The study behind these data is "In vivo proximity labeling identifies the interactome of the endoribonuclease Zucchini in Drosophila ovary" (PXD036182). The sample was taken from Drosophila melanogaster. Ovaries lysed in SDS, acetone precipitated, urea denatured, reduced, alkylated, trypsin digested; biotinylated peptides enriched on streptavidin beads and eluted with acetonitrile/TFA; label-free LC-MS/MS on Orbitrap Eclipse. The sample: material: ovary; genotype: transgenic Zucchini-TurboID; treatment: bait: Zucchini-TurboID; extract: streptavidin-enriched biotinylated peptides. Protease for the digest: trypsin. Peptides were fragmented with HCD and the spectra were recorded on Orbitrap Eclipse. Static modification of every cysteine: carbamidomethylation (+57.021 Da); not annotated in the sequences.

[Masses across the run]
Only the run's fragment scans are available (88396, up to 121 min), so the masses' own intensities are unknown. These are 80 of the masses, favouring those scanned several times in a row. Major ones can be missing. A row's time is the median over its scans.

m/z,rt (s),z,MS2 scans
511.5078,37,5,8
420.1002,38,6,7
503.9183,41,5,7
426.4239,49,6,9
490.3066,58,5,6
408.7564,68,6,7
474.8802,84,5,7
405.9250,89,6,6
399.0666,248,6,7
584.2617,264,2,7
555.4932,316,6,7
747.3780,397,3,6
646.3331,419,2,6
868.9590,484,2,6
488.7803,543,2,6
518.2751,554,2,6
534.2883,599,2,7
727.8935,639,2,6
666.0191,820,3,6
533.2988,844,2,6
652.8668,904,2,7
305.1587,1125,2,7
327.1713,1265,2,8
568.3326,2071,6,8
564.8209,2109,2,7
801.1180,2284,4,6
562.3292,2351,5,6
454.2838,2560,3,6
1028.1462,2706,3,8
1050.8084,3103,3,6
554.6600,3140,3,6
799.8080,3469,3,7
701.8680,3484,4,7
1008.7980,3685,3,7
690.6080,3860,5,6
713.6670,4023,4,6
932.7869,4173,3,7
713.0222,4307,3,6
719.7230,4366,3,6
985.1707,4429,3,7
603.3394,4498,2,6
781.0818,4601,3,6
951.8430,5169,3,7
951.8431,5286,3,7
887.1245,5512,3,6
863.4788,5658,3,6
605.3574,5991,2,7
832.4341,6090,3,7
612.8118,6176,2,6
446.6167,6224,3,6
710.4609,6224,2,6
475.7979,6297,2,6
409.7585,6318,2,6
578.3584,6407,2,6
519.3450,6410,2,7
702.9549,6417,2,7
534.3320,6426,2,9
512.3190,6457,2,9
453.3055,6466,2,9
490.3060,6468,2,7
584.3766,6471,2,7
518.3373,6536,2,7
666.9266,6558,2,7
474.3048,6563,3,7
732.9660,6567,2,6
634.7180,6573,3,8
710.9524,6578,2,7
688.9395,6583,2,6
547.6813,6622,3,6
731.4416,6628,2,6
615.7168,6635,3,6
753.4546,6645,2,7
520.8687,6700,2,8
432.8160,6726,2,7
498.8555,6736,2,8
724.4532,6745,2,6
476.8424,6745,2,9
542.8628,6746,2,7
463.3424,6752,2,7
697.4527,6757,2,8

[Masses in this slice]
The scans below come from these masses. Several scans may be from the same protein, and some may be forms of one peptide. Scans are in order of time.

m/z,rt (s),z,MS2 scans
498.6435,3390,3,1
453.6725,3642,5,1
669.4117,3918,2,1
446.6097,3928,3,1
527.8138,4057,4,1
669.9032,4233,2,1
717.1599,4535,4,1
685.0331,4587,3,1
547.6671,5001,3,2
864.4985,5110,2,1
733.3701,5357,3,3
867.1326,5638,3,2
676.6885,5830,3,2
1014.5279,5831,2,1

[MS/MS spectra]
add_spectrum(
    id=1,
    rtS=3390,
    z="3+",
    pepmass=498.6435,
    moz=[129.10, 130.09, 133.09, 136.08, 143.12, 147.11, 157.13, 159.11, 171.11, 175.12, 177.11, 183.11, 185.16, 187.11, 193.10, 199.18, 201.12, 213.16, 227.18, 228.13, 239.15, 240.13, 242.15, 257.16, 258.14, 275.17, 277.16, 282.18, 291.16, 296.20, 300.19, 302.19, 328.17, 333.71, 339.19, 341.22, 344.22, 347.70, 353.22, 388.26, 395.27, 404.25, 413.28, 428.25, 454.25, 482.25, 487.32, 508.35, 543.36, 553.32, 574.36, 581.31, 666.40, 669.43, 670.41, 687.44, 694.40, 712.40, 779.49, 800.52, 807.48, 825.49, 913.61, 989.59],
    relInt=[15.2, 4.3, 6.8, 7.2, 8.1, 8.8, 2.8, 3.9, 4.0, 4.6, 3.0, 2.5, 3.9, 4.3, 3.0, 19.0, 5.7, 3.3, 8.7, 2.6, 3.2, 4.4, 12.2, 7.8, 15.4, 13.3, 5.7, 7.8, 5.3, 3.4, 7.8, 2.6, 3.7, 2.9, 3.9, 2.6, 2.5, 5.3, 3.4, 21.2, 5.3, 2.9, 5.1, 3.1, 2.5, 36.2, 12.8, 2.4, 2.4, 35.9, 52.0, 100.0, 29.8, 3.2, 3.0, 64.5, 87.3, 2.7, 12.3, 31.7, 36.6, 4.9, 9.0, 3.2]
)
Ranking:
1) RNGPGVLLLSVLQK (prob. 0.99)
Ions assigned:
- y1, 147.11
- y2, 275.17
- y3, 388.26
- y4, 487.32
- y5, 574.36
- y6, 687.44
- y6 2+, 344.22
- y7, 800.52
- y8, 913.61
- b3, 328.17
- b5, 482.25
- b6, 581.31
- b6 2+, 291.16
- b7, 694.40
- b7 2+, 347.70
- b8, 807.48
- b8 2+, 404.25
- y1-H2O, 129.10
- y1-NH3, 130.09
- y2-H2O, 257.16
- y2-NH3, 258.14
- y6-H2O, 669.43
- y6-NH3, 670.41
- b7-NH3 2+, 339.19
- b10-H2O, 989.59
- a5, 454.25
- a6, 553.32
- a7, 666.40
- a8, 779.49
- int(SV-CO), 159.11
- int(LS-H2O), 183.11
- int(VL-CO), 185.16
- int(SV), 187.11
- int(LL-CO), 199.18
- int(LS), 201.12
- int(VL), 213.16
- int(LL), 227.18
- int(LQ), 242.15
- int(LSV-H2O), 282.18
- int(LSV), 300.19
- int(VLQ), 341.22
- int(LLSV), 413.28
- int(SVLQ), 428.25

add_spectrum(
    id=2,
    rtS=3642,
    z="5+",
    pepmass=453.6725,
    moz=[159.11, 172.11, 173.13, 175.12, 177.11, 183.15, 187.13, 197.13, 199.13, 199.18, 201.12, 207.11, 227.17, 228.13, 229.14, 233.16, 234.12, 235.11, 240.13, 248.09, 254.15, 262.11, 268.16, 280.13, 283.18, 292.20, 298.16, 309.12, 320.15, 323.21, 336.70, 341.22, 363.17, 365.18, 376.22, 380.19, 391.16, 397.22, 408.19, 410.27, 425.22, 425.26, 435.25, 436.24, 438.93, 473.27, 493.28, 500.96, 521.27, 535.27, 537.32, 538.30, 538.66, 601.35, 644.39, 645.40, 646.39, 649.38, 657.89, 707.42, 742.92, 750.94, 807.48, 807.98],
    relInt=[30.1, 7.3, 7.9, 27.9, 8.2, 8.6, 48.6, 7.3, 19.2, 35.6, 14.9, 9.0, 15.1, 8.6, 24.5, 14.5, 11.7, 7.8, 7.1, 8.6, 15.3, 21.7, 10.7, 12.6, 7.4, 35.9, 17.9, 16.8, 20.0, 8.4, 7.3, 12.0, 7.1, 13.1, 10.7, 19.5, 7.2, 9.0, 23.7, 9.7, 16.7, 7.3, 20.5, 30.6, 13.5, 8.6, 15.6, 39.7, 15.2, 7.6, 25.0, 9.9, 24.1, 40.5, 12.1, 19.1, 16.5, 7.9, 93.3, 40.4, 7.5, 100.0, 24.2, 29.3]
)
Ranking:
1) NGPGVLLLSVLQKFRTTHKR (prob. 0.99)
Ions assigned:
- y1, 175.12
- y7 2+, 473.27
- y8 2+, 537.32
- y9 2+, 601.35
- y10 2+, 657.89
- y10 3+, 438.93
- y11 2+, 707.42
- y12 2+, 750.94
- y12 3+, 500.96
- y13 2+, 807.48
- y13 3+, 538.66
- b5, 425.22
- b6, 538.30
- y10-NH3 2+, 649.38
- b4-NH3, 309.12
- b5-NH3, 408.19
- b6-NH3, 521.27
- a5, 397.22
- int(LS-CO), 173.13
- int(LL-CO), 199.18
- int(LS), 201.12
- int(LL), 227.17
- int(PGV), 254.15
- int(VLQ), 341.22
- y13 2+ M+1, 807.98

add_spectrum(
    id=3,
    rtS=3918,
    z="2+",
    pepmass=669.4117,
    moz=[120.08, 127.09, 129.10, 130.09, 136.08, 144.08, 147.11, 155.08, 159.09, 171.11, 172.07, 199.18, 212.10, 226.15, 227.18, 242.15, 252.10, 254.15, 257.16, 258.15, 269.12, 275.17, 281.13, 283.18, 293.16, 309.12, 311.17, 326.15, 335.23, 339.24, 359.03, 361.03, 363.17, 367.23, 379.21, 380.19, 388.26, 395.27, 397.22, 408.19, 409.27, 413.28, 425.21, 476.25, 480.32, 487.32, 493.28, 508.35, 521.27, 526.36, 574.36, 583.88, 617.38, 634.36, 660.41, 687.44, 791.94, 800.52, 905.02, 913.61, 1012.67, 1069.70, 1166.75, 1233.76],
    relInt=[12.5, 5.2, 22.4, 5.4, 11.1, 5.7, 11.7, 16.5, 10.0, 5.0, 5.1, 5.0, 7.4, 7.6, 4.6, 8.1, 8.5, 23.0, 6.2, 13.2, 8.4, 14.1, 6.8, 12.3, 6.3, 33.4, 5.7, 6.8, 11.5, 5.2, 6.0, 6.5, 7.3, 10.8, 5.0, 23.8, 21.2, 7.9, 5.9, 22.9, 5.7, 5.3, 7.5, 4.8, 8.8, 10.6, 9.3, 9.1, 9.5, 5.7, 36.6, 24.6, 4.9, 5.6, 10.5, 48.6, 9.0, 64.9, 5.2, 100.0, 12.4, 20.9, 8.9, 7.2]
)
Against scan 1, this peptide measures about 156.10 Da lighter. Recurring here: that scan's y1, y2, y3, y4, y5, y6, y7 and y8. Moved by the same mass: that scan's b3 to 172.07 (b2 here), b5 to 326.15 (b4 here), b6 to 425.21 (b5 here).
Ranking:
1) NGPGVLLLSVLQK (prob. 0.99)
Ions assigned:
- y1, 147.11
- y2, 275.17
- y3, 388.26
- y4, 487.32
- y5, 574.36
- y6, 687.44
- y7, 800.52
- y8, 913.61
- y9, 1012.67
- y10, 1069.70
- y11, 1166.75
- y11 2+, 583.88
- b2, 172.07
- b3, 269.12
- b4, 326.15
- b5, 425.21
- y1-H2O, 129.10
- y1-NH3, 130.09
- y2-H2O, 257.16
- y2-NH3, 258.15
- b3-NH3, 252.10
- b4-NH3, 309.12
- b5-NH3, 408.19
- b6-NH3, 521.27
- b7-NH3, 634.36
- a2, 144.08
- a5, 397.22
- parent-H2O 2+, 660.41
- int(GP-CO), 127.09
- int(GP), 155.08
- int(LL-CO), 199.18
- int(GPG), 212.10
- int(LL), 227.18
- int(LQ), 242.15
- int(PGV), 254.15
- int(GPGV), 311.17
- int(PGVL), 367.23
- int(LLSV), 413.28
- int(PGVLL), 480.32

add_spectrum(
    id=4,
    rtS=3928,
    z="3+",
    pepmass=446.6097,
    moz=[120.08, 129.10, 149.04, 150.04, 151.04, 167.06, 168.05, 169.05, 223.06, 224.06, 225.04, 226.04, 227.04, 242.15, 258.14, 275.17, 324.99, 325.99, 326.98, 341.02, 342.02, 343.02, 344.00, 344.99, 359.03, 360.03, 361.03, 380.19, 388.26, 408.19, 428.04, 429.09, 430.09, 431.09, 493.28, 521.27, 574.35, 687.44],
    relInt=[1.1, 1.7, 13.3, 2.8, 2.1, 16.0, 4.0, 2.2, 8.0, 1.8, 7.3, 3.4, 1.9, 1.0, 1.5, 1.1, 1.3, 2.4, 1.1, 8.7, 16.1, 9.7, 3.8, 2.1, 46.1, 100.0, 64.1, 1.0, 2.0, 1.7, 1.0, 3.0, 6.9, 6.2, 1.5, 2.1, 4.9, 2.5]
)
The same neutral mass as scan 3, in a different charge state and at about the same time. Shared peaks include that scan's y2, y3, y5 and y6.
Ranking:
1) NGPGVLLLSVLQK (prob. 0.90)
Ions assigned:
- y2, 275.17
- y3, 388.26
- y5, 574.35
- y6, 687.44
- y1-H2O, 129.10
- y2-NH3, 258.14
- b5-NH3, 408.19
- b6-NH3, 521.27

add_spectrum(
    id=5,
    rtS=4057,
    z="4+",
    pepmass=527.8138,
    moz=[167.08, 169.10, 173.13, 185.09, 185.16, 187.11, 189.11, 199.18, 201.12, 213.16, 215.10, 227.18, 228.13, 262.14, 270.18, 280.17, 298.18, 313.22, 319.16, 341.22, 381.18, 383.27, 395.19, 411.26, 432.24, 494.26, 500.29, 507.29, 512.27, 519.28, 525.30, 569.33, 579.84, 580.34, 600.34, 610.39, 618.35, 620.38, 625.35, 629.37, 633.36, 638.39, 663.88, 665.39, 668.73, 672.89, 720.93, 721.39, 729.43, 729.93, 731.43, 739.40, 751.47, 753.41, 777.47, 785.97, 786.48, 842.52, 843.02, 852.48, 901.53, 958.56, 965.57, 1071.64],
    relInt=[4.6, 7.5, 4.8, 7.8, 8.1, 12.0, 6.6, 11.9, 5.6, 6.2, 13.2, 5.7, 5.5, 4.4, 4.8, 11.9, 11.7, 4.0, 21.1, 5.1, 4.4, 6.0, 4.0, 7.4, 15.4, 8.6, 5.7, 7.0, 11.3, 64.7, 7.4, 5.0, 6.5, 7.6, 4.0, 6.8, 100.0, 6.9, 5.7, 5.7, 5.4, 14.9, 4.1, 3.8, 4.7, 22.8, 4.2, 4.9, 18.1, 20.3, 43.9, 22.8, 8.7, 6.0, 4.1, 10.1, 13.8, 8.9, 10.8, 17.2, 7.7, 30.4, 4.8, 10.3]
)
Relative to scan 2, this peptide measures about 156.10 Da lighter. Shifted by that mass, divided by the ion's charge: that scan's y10 2+ to 579.84 (y9 2+ here), y11 2+ to 629.37 (y10 2+ here), y12 2+ to 672.89 (y11 2+ here), y13 2+ to 729.43 (y12 2+ here).
Ranking:
1) NGPGVLLLSVLQKFRTTHK (prob. 0.90)
Ions assigned:
- y9 2+, 579.84
- y10 2+, 629.37
- y11 2+, 672.89
- y12 2+, 729.43
- y13 2+, 785.97
- y14 2+, 842.52
- y11-H2O 2+, 663.88
- y13-NH3 2+, 777.47
- y9 2+ M+1, 580.34
- y12 2+ M+1, 729.93
- y13 2+ M+1, 786.48
- y14 2+ M+1, 843.02
Looks chimeric with: VDPSIIGGLIVSIGDK [z=3] - b2 215.10, y2 262.14, y3 319.16, y4 432.24, b5 512.27, y5 519.28, y6 618.35, b6 625.35, y7 731.43, b8 739.40, b9 852.48, y9 901.53, y10 958.56, b10 965.57, y11 1071.64

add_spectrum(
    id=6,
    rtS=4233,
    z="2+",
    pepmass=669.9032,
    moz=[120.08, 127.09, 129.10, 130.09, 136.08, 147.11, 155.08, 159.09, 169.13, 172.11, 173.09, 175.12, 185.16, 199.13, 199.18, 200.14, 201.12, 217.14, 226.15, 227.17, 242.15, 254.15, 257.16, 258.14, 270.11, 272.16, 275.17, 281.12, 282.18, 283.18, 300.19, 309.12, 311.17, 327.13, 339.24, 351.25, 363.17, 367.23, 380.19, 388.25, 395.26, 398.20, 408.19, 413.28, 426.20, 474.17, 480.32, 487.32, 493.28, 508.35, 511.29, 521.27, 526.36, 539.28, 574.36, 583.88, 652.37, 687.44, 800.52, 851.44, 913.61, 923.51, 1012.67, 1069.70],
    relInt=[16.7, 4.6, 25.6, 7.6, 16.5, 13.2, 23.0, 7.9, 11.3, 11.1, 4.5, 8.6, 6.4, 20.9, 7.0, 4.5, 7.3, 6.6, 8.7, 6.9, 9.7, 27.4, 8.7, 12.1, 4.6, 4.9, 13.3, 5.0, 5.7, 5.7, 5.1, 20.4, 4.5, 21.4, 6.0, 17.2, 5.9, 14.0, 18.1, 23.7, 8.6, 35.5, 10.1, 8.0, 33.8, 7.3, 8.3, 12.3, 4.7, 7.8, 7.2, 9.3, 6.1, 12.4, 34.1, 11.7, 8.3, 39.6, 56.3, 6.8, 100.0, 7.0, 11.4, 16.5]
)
Against scan 3, the neutral mass is about 0.98 Da heavier. Recurring here: that scan's y4, y5, y6, y7, y8, y9, y10 and y11 2+. Moved by the same mass: scan 3's b3 to 270.11, b4 to 327.13, b5 to 426.20.
Ranking:
1) N[Deamidated]GPGVLLLSVLQK (prob. 0.99)
Ions assigned:
- y1, 147.11
- y2, 275.17
- y3, 388.25
- y4, 487.32
- y5, 574.36
- y6, 687.44
- y7, 800.52
- y8, 913.61
- y9, 1012.67
- y10, 1069.70
- y11 2+, 583.88
- b3, 270.11
- b4, 327.13
- b5, 426.20
- b6, 539.28
- b7, 652.37
- y1-H2O, 129.10
- y1-NH3, 130.09
- y2-H2O, 257.16
- y2-NH3, 258.14
- b4-H2O, 309.12
- b5-H2O, 408.19
- b6-H2O, 521.27
- a5, 398.20
- a6, 511.29
- int(GP-CO), 127.09
- int(GP), 155.08
- int(LL-CO), 199.18
- int(LS), 201.12
- int(LL), 227.17
- int(LQ), 242.15
- int(PGV), 254.15
- int(LSV-H2O), 282.18
- int(LSV), 300.19
- int(GPGV), 311.17
- int(PGVL), 367.23
- int(LLSV), 413.28
- int(PGVLL), 480.32

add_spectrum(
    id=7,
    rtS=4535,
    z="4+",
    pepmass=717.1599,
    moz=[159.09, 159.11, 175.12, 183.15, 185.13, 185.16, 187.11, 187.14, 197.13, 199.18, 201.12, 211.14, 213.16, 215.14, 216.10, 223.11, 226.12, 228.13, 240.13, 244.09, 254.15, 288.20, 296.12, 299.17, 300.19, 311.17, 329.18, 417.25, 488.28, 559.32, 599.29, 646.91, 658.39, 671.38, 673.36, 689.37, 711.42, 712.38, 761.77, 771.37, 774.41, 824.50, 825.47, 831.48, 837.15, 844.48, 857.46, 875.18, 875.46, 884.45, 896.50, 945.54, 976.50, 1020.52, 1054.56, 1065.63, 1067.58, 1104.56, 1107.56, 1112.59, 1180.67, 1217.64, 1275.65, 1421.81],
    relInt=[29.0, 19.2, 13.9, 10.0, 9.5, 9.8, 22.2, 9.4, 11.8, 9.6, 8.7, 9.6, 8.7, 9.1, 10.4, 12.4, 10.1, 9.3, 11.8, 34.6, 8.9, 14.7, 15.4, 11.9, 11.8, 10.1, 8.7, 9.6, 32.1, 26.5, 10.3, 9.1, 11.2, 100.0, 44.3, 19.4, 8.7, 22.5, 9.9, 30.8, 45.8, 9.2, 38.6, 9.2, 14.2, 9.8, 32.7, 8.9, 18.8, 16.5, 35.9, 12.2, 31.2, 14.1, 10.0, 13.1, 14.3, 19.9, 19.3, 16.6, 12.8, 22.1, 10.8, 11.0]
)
Ranking:
1) GDALNLVRVELLQKVIQTTTNAAELR (prob. 0.99)
Ions assigned:
- y1, 175.12
- y2, 288.20
- y3, 417.25
- y4, 488.28
- y5, 559.32
- y6, 673.36
- y7, 774.41
- y8, 875.46
- y9, 976.50
- y10, 1104.56
- y11, 1217.64
- y22 3+, 837.15
- b3, 244.09
- b10, 1067.58
- b11, 1180.67
- b13, 1421.81
- a3, 216.10
- int(ALN), 299.17

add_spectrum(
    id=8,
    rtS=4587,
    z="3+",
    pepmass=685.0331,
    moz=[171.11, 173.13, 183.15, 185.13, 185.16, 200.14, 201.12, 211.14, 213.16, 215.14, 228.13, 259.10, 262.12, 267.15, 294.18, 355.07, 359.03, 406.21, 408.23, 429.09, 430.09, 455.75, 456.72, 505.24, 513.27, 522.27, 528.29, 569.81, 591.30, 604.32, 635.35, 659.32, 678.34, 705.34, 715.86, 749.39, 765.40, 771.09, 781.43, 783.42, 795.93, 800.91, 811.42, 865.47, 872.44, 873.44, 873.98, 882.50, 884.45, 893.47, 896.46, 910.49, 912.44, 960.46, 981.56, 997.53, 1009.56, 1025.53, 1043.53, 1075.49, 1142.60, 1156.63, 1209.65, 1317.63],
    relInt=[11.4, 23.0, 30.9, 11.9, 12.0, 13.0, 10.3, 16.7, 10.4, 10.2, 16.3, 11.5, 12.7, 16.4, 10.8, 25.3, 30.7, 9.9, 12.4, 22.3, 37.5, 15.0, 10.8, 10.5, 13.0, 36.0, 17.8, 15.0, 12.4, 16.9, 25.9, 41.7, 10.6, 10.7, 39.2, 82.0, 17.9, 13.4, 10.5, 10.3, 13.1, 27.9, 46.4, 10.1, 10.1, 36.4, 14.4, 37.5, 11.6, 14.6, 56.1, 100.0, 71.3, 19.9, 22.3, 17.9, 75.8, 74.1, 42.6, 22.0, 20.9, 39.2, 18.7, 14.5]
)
Ranking: unidentified

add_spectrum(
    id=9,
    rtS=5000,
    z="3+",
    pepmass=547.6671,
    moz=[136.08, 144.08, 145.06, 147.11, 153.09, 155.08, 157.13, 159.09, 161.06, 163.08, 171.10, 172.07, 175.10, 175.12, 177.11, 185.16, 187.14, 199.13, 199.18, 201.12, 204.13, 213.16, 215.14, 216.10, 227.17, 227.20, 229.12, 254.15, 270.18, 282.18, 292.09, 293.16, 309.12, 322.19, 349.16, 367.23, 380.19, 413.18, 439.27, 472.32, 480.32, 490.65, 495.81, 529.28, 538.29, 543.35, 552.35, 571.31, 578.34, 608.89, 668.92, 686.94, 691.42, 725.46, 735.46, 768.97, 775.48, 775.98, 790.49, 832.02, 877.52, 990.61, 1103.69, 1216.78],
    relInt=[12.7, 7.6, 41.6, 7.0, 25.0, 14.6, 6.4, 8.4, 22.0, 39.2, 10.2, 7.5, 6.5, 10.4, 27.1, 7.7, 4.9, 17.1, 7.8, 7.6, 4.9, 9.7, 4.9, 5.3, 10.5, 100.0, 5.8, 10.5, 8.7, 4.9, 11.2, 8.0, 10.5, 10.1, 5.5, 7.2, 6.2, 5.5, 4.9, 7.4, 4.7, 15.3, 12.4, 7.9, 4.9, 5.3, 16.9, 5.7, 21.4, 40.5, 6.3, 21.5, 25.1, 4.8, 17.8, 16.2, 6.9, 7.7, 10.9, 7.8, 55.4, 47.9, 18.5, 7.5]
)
Relative to scan 3, the neutral mass is about 303.17 Da heavier. The peaks in common include that scan's b2. Shifted by that mass: that scan's y2 to 578.34 (y4 here), y3 to 691.42 (y5 here), y4 to 790.49 (y6 here), y5 to 877.52 (y7 here), y6 to 990.61 (y8 here).
Ranking:
1) NGPGVLLLSVLQKFR (prob. 0.99)
Ions assigned:
- y1, 175.12
- y2, 322.19
- y4, 578.34
- y5, 691.42
- y6, 790.49
- y7, 877.52
- y7 2+, 439.27
- y8, 990.61
- y8 2+, 495.81
- y9, 1103.69
- y9 2+, 552.35
- y10, 1216.78
- y10 2+, 608.89
- y12 2+, 686.94
- y13 2+, 735.46
- y13 3+, 490.65
- b2, 172.07
- y9-H2O 2+, 543.35
- b4-NH3, 309.12
- a2, 144.08
- int(PGV), 254.15
- int(GVL), 270.18
- int(PGVL), 367.23
- int(PGVLL), 480.32

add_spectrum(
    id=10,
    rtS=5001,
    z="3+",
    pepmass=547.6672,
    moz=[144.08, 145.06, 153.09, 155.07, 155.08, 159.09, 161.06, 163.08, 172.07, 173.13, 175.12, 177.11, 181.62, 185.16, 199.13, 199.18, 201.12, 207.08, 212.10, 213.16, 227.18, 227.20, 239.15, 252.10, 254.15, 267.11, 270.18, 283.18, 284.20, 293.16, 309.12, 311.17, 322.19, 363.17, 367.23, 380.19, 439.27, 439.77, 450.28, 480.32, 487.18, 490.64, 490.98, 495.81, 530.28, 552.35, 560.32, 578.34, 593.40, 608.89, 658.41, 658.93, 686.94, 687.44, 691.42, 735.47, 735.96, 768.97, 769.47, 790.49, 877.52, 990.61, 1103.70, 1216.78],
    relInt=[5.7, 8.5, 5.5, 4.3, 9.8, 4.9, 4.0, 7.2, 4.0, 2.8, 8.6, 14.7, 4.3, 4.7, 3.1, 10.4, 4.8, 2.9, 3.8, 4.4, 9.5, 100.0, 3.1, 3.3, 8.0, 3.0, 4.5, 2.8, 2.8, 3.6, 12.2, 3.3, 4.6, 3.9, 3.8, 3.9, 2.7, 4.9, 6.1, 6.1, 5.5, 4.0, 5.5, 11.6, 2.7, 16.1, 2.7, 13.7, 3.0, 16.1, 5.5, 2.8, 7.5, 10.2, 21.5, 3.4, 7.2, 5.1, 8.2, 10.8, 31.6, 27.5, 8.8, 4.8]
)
The same precursor as scan 9 and at about the same time. The peaks in common include scan 9's y8 2+, y9, y9 2+, y10, y10 2+, y12 2+, y13 2+ and y13 3+.
Ranking:
1) NGPGVLLLSVLQKFR (prob. 0.99)
Ions assigned:
- y1, 175.12
- y2, 322.19
- y3, 450.28
- y4, 578.34
- y5, 691.42
- y6, 790.49
- y7, 877.52
- y7 2+, 439.27
- y8, 990.61
- y8 2+, 495.81
- y9, 1103.70
- y9 2+, 552.35
- y10, 1216.78
- y10 2+, 608.89
- y12 2+, 686.94
- y13 2+, 735.47
- y13 3+, 490.64
- b2, 172.07
- b3-NH3, 252.10
- b4-NH3, 309.12
- a2, 144.08
- int(GP), 155.08
- int(LS-CO), 173.13
- int(VL-CO), 185.16
- int(LL-CO), 199.18
- int(LS), 201.12
- int(GPG), 212.10
- int(VL), 213.16
- int(LL), 227.18
- int(PGV), 254.15
- int(GVL), 270.18
- int(GPGV), 311.17
- int(PGVL), 367.23
- int(PGVLL), 480.32
- int(PGVLLL), 593.40
- y13 3+ M+1, 490.98
- y12 2+ M+1, 687.44

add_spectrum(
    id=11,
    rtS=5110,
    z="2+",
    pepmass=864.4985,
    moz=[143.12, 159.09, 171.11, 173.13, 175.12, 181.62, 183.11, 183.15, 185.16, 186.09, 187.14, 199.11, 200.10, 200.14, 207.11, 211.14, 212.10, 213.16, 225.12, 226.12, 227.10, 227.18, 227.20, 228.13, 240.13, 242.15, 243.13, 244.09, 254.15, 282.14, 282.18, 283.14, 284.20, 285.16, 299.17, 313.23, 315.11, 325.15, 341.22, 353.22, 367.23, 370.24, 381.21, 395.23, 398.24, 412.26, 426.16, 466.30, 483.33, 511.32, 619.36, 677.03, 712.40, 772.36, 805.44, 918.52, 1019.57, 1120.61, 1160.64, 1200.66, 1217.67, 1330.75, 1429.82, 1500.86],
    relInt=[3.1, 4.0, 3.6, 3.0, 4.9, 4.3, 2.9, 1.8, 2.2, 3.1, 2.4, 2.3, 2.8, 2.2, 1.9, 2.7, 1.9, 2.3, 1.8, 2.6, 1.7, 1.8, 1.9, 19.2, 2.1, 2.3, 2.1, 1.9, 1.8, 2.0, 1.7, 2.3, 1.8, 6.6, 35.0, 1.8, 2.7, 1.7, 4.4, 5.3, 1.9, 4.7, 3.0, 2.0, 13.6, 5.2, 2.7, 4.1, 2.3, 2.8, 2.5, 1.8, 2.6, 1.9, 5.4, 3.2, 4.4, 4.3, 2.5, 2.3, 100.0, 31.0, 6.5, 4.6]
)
Ranking:
1) LNAVLPTTLWIMSLR (prob. 0.99)
Ions assigned:
- y1, 175.12
- y5, 619.36
- y6, 805.44
- y7, 918.52
- y8, 1019.57
- y9, 1120.61
- y10, 1217.67
- y11, 1330.75
- y12, 1429.82
- y13, 1500.86
- b2, 228.13
- b3, 299.17
- b4, 398.24
- b5, 511.32
- b3-NH3, 282.14
- b4-NH3, 381.21
- a2, 200.14
- a4, 370.24
- a5, 483.33
- int(AV-CO), 143.12
- int(AV), 171.11
- int(LP-CO), 183.15
- int(VL-CO), 185.16
- int(NA), 186.09
- int(PT), 199.11
- int(LP), 211.14
- int(VL), 213.16
- int(AVL), 284.20
- int(NAV), 285.16
- int(PTTLWI), 712.40
- imm. W, 159.09

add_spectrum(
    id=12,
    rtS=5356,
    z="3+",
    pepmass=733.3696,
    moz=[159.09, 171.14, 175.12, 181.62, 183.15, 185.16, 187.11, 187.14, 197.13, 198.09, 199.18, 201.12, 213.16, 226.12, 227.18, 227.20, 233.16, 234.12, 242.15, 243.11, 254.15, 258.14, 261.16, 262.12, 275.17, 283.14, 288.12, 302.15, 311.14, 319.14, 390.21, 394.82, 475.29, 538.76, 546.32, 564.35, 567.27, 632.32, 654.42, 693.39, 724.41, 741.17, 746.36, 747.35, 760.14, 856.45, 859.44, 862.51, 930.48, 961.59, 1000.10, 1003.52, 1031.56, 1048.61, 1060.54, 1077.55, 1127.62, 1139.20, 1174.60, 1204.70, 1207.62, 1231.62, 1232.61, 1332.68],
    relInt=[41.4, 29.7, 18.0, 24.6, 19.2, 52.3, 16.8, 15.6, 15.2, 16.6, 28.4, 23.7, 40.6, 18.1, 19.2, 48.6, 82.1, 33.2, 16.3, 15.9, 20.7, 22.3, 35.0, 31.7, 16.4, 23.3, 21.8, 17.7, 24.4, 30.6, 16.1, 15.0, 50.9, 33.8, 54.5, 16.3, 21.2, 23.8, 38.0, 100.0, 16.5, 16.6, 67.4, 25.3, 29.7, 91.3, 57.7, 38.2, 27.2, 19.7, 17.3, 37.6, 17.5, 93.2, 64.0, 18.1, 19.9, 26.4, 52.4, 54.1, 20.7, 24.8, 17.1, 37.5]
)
Ranking:
1) FIATDVWGTFGFYFASLQK (prob. 0.99)
Ions assigned:
- y2, 275.17
- y4, 475.29
- y5, 546.32
- y6, 693.39
- y7, 856.45
- y8, 1003.52
- y9, 1060.54
- y10, 1207.62
- b2, 261.16
- y2-NH3, 258.14
- a2, 233.16
- int(ATD), 288.12
- imm. W, 159.09
Looks chimeric with: VLASGLLLVTGPFALNSCPLR [z=3] - y1 175.12, b2 213.16, y5 632.32, b7 654.42, y6 746.36, y7 859.44, y8 930.48, y9 1077.55, y10 1174.60, y11 1231.62, y12 1332.68

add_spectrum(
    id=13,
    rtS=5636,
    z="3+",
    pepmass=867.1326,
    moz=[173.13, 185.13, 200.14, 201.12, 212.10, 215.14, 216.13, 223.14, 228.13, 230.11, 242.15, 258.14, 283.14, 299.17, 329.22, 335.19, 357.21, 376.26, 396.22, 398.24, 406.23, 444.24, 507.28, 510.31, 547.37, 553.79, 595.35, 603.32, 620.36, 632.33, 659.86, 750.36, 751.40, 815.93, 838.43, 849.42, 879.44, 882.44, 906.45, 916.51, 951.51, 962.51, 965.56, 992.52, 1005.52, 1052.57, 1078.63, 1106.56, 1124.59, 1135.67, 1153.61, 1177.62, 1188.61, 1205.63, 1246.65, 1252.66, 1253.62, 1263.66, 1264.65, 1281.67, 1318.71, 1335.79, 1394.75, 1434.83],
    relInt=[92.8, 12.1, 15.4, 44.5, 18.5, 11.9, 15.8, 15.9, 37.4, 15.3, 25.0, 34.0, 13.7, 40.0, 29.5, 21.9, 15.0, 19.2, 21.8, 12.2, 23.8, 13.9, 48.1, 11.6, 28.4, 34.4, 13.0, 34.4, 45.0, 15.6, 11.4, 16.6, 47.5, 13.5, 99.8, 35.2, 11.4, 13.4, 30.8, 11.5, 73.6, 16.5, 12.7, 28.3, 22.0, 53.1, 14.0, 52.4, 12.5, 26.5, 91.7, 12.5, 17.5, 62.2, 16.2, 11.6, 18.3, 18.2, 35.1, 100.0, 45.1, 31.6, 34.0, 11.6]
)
Ranking:
1) SLGVSKFCLNVIQTTLSMLTASTK (prob. 0.99)
Ions assigned:
- y3, 335.19
- y4, 406.23
- y5, 507.28
- y6, 620.36
- y7, 751.40
- y8, 838.43
- y9, 951.51
- y10, 1052.57
- y11, 1153.61
- y12, 1281.67
- y13, 1394.75
- b2, 201.12
- b3, 258.14
- b4, 357.21
- b5, 444.24
- b8, 879.44
- b9, 992.52
- b10, 1106.56
- b10 2+, 553.79
- b11, 1205.63
- b11 2+, 603.32
- b12, 1318.71
- b12 2+, 659.86
- y12-H2O, 1263.66
- y12-NH3, 1264.65
- y12-H2O 2+, 632.33
- y18-H2O 2+, 1005.52
- b11-NH3, 1188.61
- b15-H2O 2+, 815.93
- b21-NH3 2+, 1124.59
- a2, 173.13
- a4, 329.22
- int(LN-CO), 200.14
- int(QT-H2O), 212.10
- int(TL), 215.14
- int(SK), 216.13
- int(LN), 228.13
- int(QT), 230.11
- int(IQ), 242.15

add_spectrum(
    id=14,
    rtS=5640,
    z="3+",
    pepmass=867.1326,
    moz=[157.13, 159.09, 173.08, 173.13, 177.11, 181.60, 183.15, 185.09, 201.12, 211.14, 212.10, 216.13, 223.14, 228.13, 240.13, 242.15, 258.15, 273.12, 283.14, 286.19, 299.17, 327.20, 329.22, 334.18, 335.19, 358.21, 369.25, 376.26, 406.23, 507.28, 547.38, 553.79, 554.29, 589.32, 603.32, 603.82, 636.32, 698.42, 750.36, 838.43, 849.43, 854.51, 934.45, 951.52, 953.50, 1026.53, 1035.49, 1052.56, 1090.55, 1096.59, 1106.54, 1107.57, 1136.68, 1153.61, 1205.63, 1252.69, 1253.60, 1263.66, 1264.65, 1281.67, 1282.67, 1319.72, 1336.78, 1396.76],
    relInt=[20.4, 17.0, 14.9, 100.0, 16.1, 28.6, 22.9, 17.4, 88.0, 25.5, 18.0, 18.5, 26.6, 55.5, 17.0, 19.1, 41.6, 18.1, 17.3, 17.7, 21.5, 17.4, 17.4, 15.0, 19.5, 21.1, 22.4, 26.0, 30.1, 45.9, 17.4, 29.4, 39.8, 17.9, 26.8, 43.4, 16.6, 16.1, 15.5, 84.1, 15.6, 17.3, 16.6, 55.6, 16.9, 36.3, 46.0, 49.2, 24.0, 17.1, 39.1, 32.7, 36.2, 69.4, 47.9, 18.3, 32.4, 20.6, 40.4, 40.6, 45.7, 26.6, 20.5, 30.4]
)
The same precursor as scan 13 and at about the same time. Shared peaks include that scan's y3, y4, y5, y8, y9, y10, y11 and y12.
Ranking:
1) SLGVSKFCLNVIQTTLSMLTASTK (prob. 0.99)
Ions assigned:
- y3, 335.19
- y4, 406.23
- y5, 507.28
- y8, 838.43
- y9, 951.52
- y10, 1052.56
- y11, 1153.61
- y12, 1281.67
- b2, 201.12
- b3, 258.15
- b10 2+, 553.79
- b11, 1205.63
- b11 2+, 603.32
- y3-H2O 2+, 159.09
- y12-H2O, 1263.66
- y12-NH3, 1264.65
- b3-H2O, 240.13
- a2, 173.13
- int(SK), 216.13
- int(LN), 228.13
- int(IQ), 242.15
- int(LNV), 327.20
- b10 2+ M+1, 554.29
- y12 M+1, 1282.67

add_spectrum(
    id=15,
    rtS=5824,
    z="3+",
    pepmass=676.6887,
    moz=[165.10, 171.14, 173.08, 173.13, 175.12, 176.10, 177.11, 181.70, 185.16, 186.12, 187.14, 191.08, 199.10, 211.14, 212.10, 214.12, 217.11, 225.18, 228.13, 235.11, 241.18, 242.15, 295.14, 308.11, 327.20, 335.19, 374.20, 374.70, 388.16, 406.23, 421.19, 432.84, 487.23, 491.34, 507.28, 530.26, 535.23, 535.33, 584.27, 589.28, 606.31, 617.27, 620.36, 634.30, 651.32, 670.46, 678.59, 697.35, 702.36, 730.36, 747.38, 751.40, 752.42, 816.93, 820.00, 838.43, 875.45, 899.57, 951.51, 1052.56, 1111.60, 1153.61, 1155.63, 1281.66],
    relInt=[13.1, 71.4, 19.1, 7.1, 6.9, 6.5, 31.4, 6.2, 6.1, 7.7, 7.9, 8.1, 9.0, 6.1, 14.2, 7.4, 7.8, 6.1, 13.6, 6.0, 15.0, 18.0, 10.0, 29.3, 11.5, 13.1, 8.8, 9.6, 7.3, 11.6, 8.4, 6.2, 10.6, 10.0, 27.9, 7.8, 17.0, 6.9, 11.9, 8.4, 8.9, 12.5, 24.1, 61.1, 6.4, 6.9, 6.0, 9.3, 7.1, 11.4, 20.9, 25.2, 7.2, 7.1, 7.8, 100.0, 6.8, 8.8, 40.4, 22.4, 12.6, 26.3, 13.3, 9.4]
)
Relative to scan 13, the neutral mass is about 571.33 Da lighter. The peaks in common include scan 13's y5, y6, y7, y8, y9, y10, y11 and y12. Shifted by that mass: that scan's b8 to 308.11 (b2 here), b9 to 421.19 (b3 here), b10 to 535.23 (b4 here), b11 to 634.30 (b5 here), b12 to 747.38 (b6 here).
Ranking:
1) FCLNVIQTTLSMLTASTK (prob. 0.99)
Ions assigned:
- y3, 335.19
- y4, 406.23
- y5, 507.28
- y6, 620.36
- y7, 751.40
- y8, 838.43
- y9, 951.51
- y10, 1052.56
- y11, 1153.61
- y12, 1281.66
- b2, 308.11
- b3, 421.19
- b4, 535.23
- b5, 634.30
- b6, 747.38
- b7, 875.45
- b5-NH3, 617.27
- b6-NH3, 730.36
- a5, 606.31
- int(NV-CO), 186.12
- int(NV), 214.12
- int(LN), 228.13
- int(IQ), 242.15
- int(LNV), 327.20
- int(CLN), 388.16
- int(CLNV), 487.23

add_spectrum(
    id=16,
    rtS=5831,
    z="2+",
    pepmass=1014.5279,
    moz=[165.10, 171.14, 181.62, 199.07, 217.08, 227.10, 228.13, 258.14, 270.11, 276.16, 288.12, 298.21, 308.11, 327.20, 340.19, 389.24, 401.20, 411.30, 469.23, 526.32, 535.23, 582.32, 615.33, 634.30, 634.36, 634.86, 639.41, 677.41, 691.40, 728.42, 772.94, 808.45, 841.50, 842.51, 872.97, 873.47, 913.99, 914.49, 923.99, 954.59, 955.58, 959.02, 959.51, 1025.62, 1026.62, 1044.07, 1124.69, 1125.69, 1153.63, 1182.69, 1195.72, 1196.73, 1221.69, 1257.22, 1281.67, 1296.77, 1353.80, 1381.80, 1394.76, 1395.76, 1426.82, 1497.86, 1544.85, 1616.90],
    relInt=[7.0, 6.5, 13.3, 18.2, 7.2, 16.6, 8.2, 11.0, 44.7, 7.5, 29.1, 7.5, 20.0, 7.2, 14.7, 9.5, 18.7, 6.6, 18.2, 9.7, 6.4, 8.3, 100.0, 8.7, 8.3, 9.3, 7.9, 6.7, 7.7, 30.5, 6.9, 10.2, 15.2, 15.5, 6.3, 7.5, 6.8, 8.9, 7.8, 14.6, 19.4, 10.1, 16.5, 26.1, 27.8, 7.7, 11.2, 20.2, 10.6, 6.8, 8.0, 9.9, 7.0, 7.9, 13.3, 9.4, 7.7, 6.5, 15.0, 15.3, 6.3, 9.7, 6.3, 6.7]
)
The same neutral mass as scan 15, in a different charge state and at about the same time. Shared peaks include that scan's b2, b4, b5 and y12.
Ranking:
1) FCLNVIQTTLSMLTASTK (prob. 0.90)
Ions assigned:
- y12, 1281.67
- y13, 1394.76
- b2, 308.11
- b4, 535.23
- b5, 634.30
- y13 M+1, 1395.76
Looks chimeric with: DTALKAGQRIVNLYAETAVALLLPELEK [z=3] - b2 217.08, y2 276.16, b3 288.12, y3 389.24, b4 401.20, y5 615.33, y6 728.42, y7 841.50, y8 954.59, y9 1025.62, y10 1124.69, y11 1195.72, y12 1296.77

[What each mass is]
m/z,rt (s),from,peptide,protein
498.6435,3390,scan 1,RNGPGVLLLSVLQK,SUMO-activating enzyme subunit 1 (A0ANV7)
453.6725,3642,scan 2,NGPGVLLLSVLQKFRTTHKR,SUMO-activating enzyme subunit 1 (A0ANV7)
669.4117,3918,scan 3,NGPGVLLLSVLQK,SUMO-activating enzyme subunit 1 (A0ANV7)
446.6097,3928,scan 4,NGPGVLLLSVLQK,SUMO-activating enzyme subunit 1 (A0ANV7)
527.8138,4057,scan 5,NGPGVLLLSVLQKFRTTHK,SUMO-activating enzyme subunit 1 (A0ANV7)
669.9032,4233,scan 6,N[Deamidated]GPGVLLLSVLQK,SUMO-activating enzyme subunit 1 (A0ANV7)
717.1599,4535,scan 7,GDALNLVRVELLQKVIQTTTNAAELR,IntS2
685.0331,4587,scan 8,unassigned,-
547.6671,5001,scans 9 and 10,NGPGVLLLSVLQKFR,SUMO-activating enzyme subunit 1 (A0ANV7)
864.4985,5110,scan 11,LNAVLPTTLWIMSLR,IntS2
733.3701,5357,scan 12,FIATDVWGTFGFYFASLQK,SUMO-activating enzyme subunit 1 (A0ANV7)
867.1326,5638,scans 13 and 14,SLGVSKFCLNVIQTTLSMLTASTK,IntS2
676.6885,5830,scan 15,FCLNVIQTTLSMLTASTK,IntS2
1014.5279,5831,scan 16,FCLNVIQTTLSMLTASTK,IntS2

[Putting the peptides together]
- Scans 1, 2, 3, 4, 5, 6, 9, 10 and 12: 6 peptides of SUMO-activating enzyme subunit 1 (CG12276, A0ANV7). These scans cover residues 156-174 and 231-251 of its 337 residues.
- Scans 7, 11, 13, 14, 15 and 16: 4 peptides of Integrator complex subunit 2 (IntS2, Q9VX31). These scans cover residues 303-328, 777-791 and 994-1017 of its 1105 residues.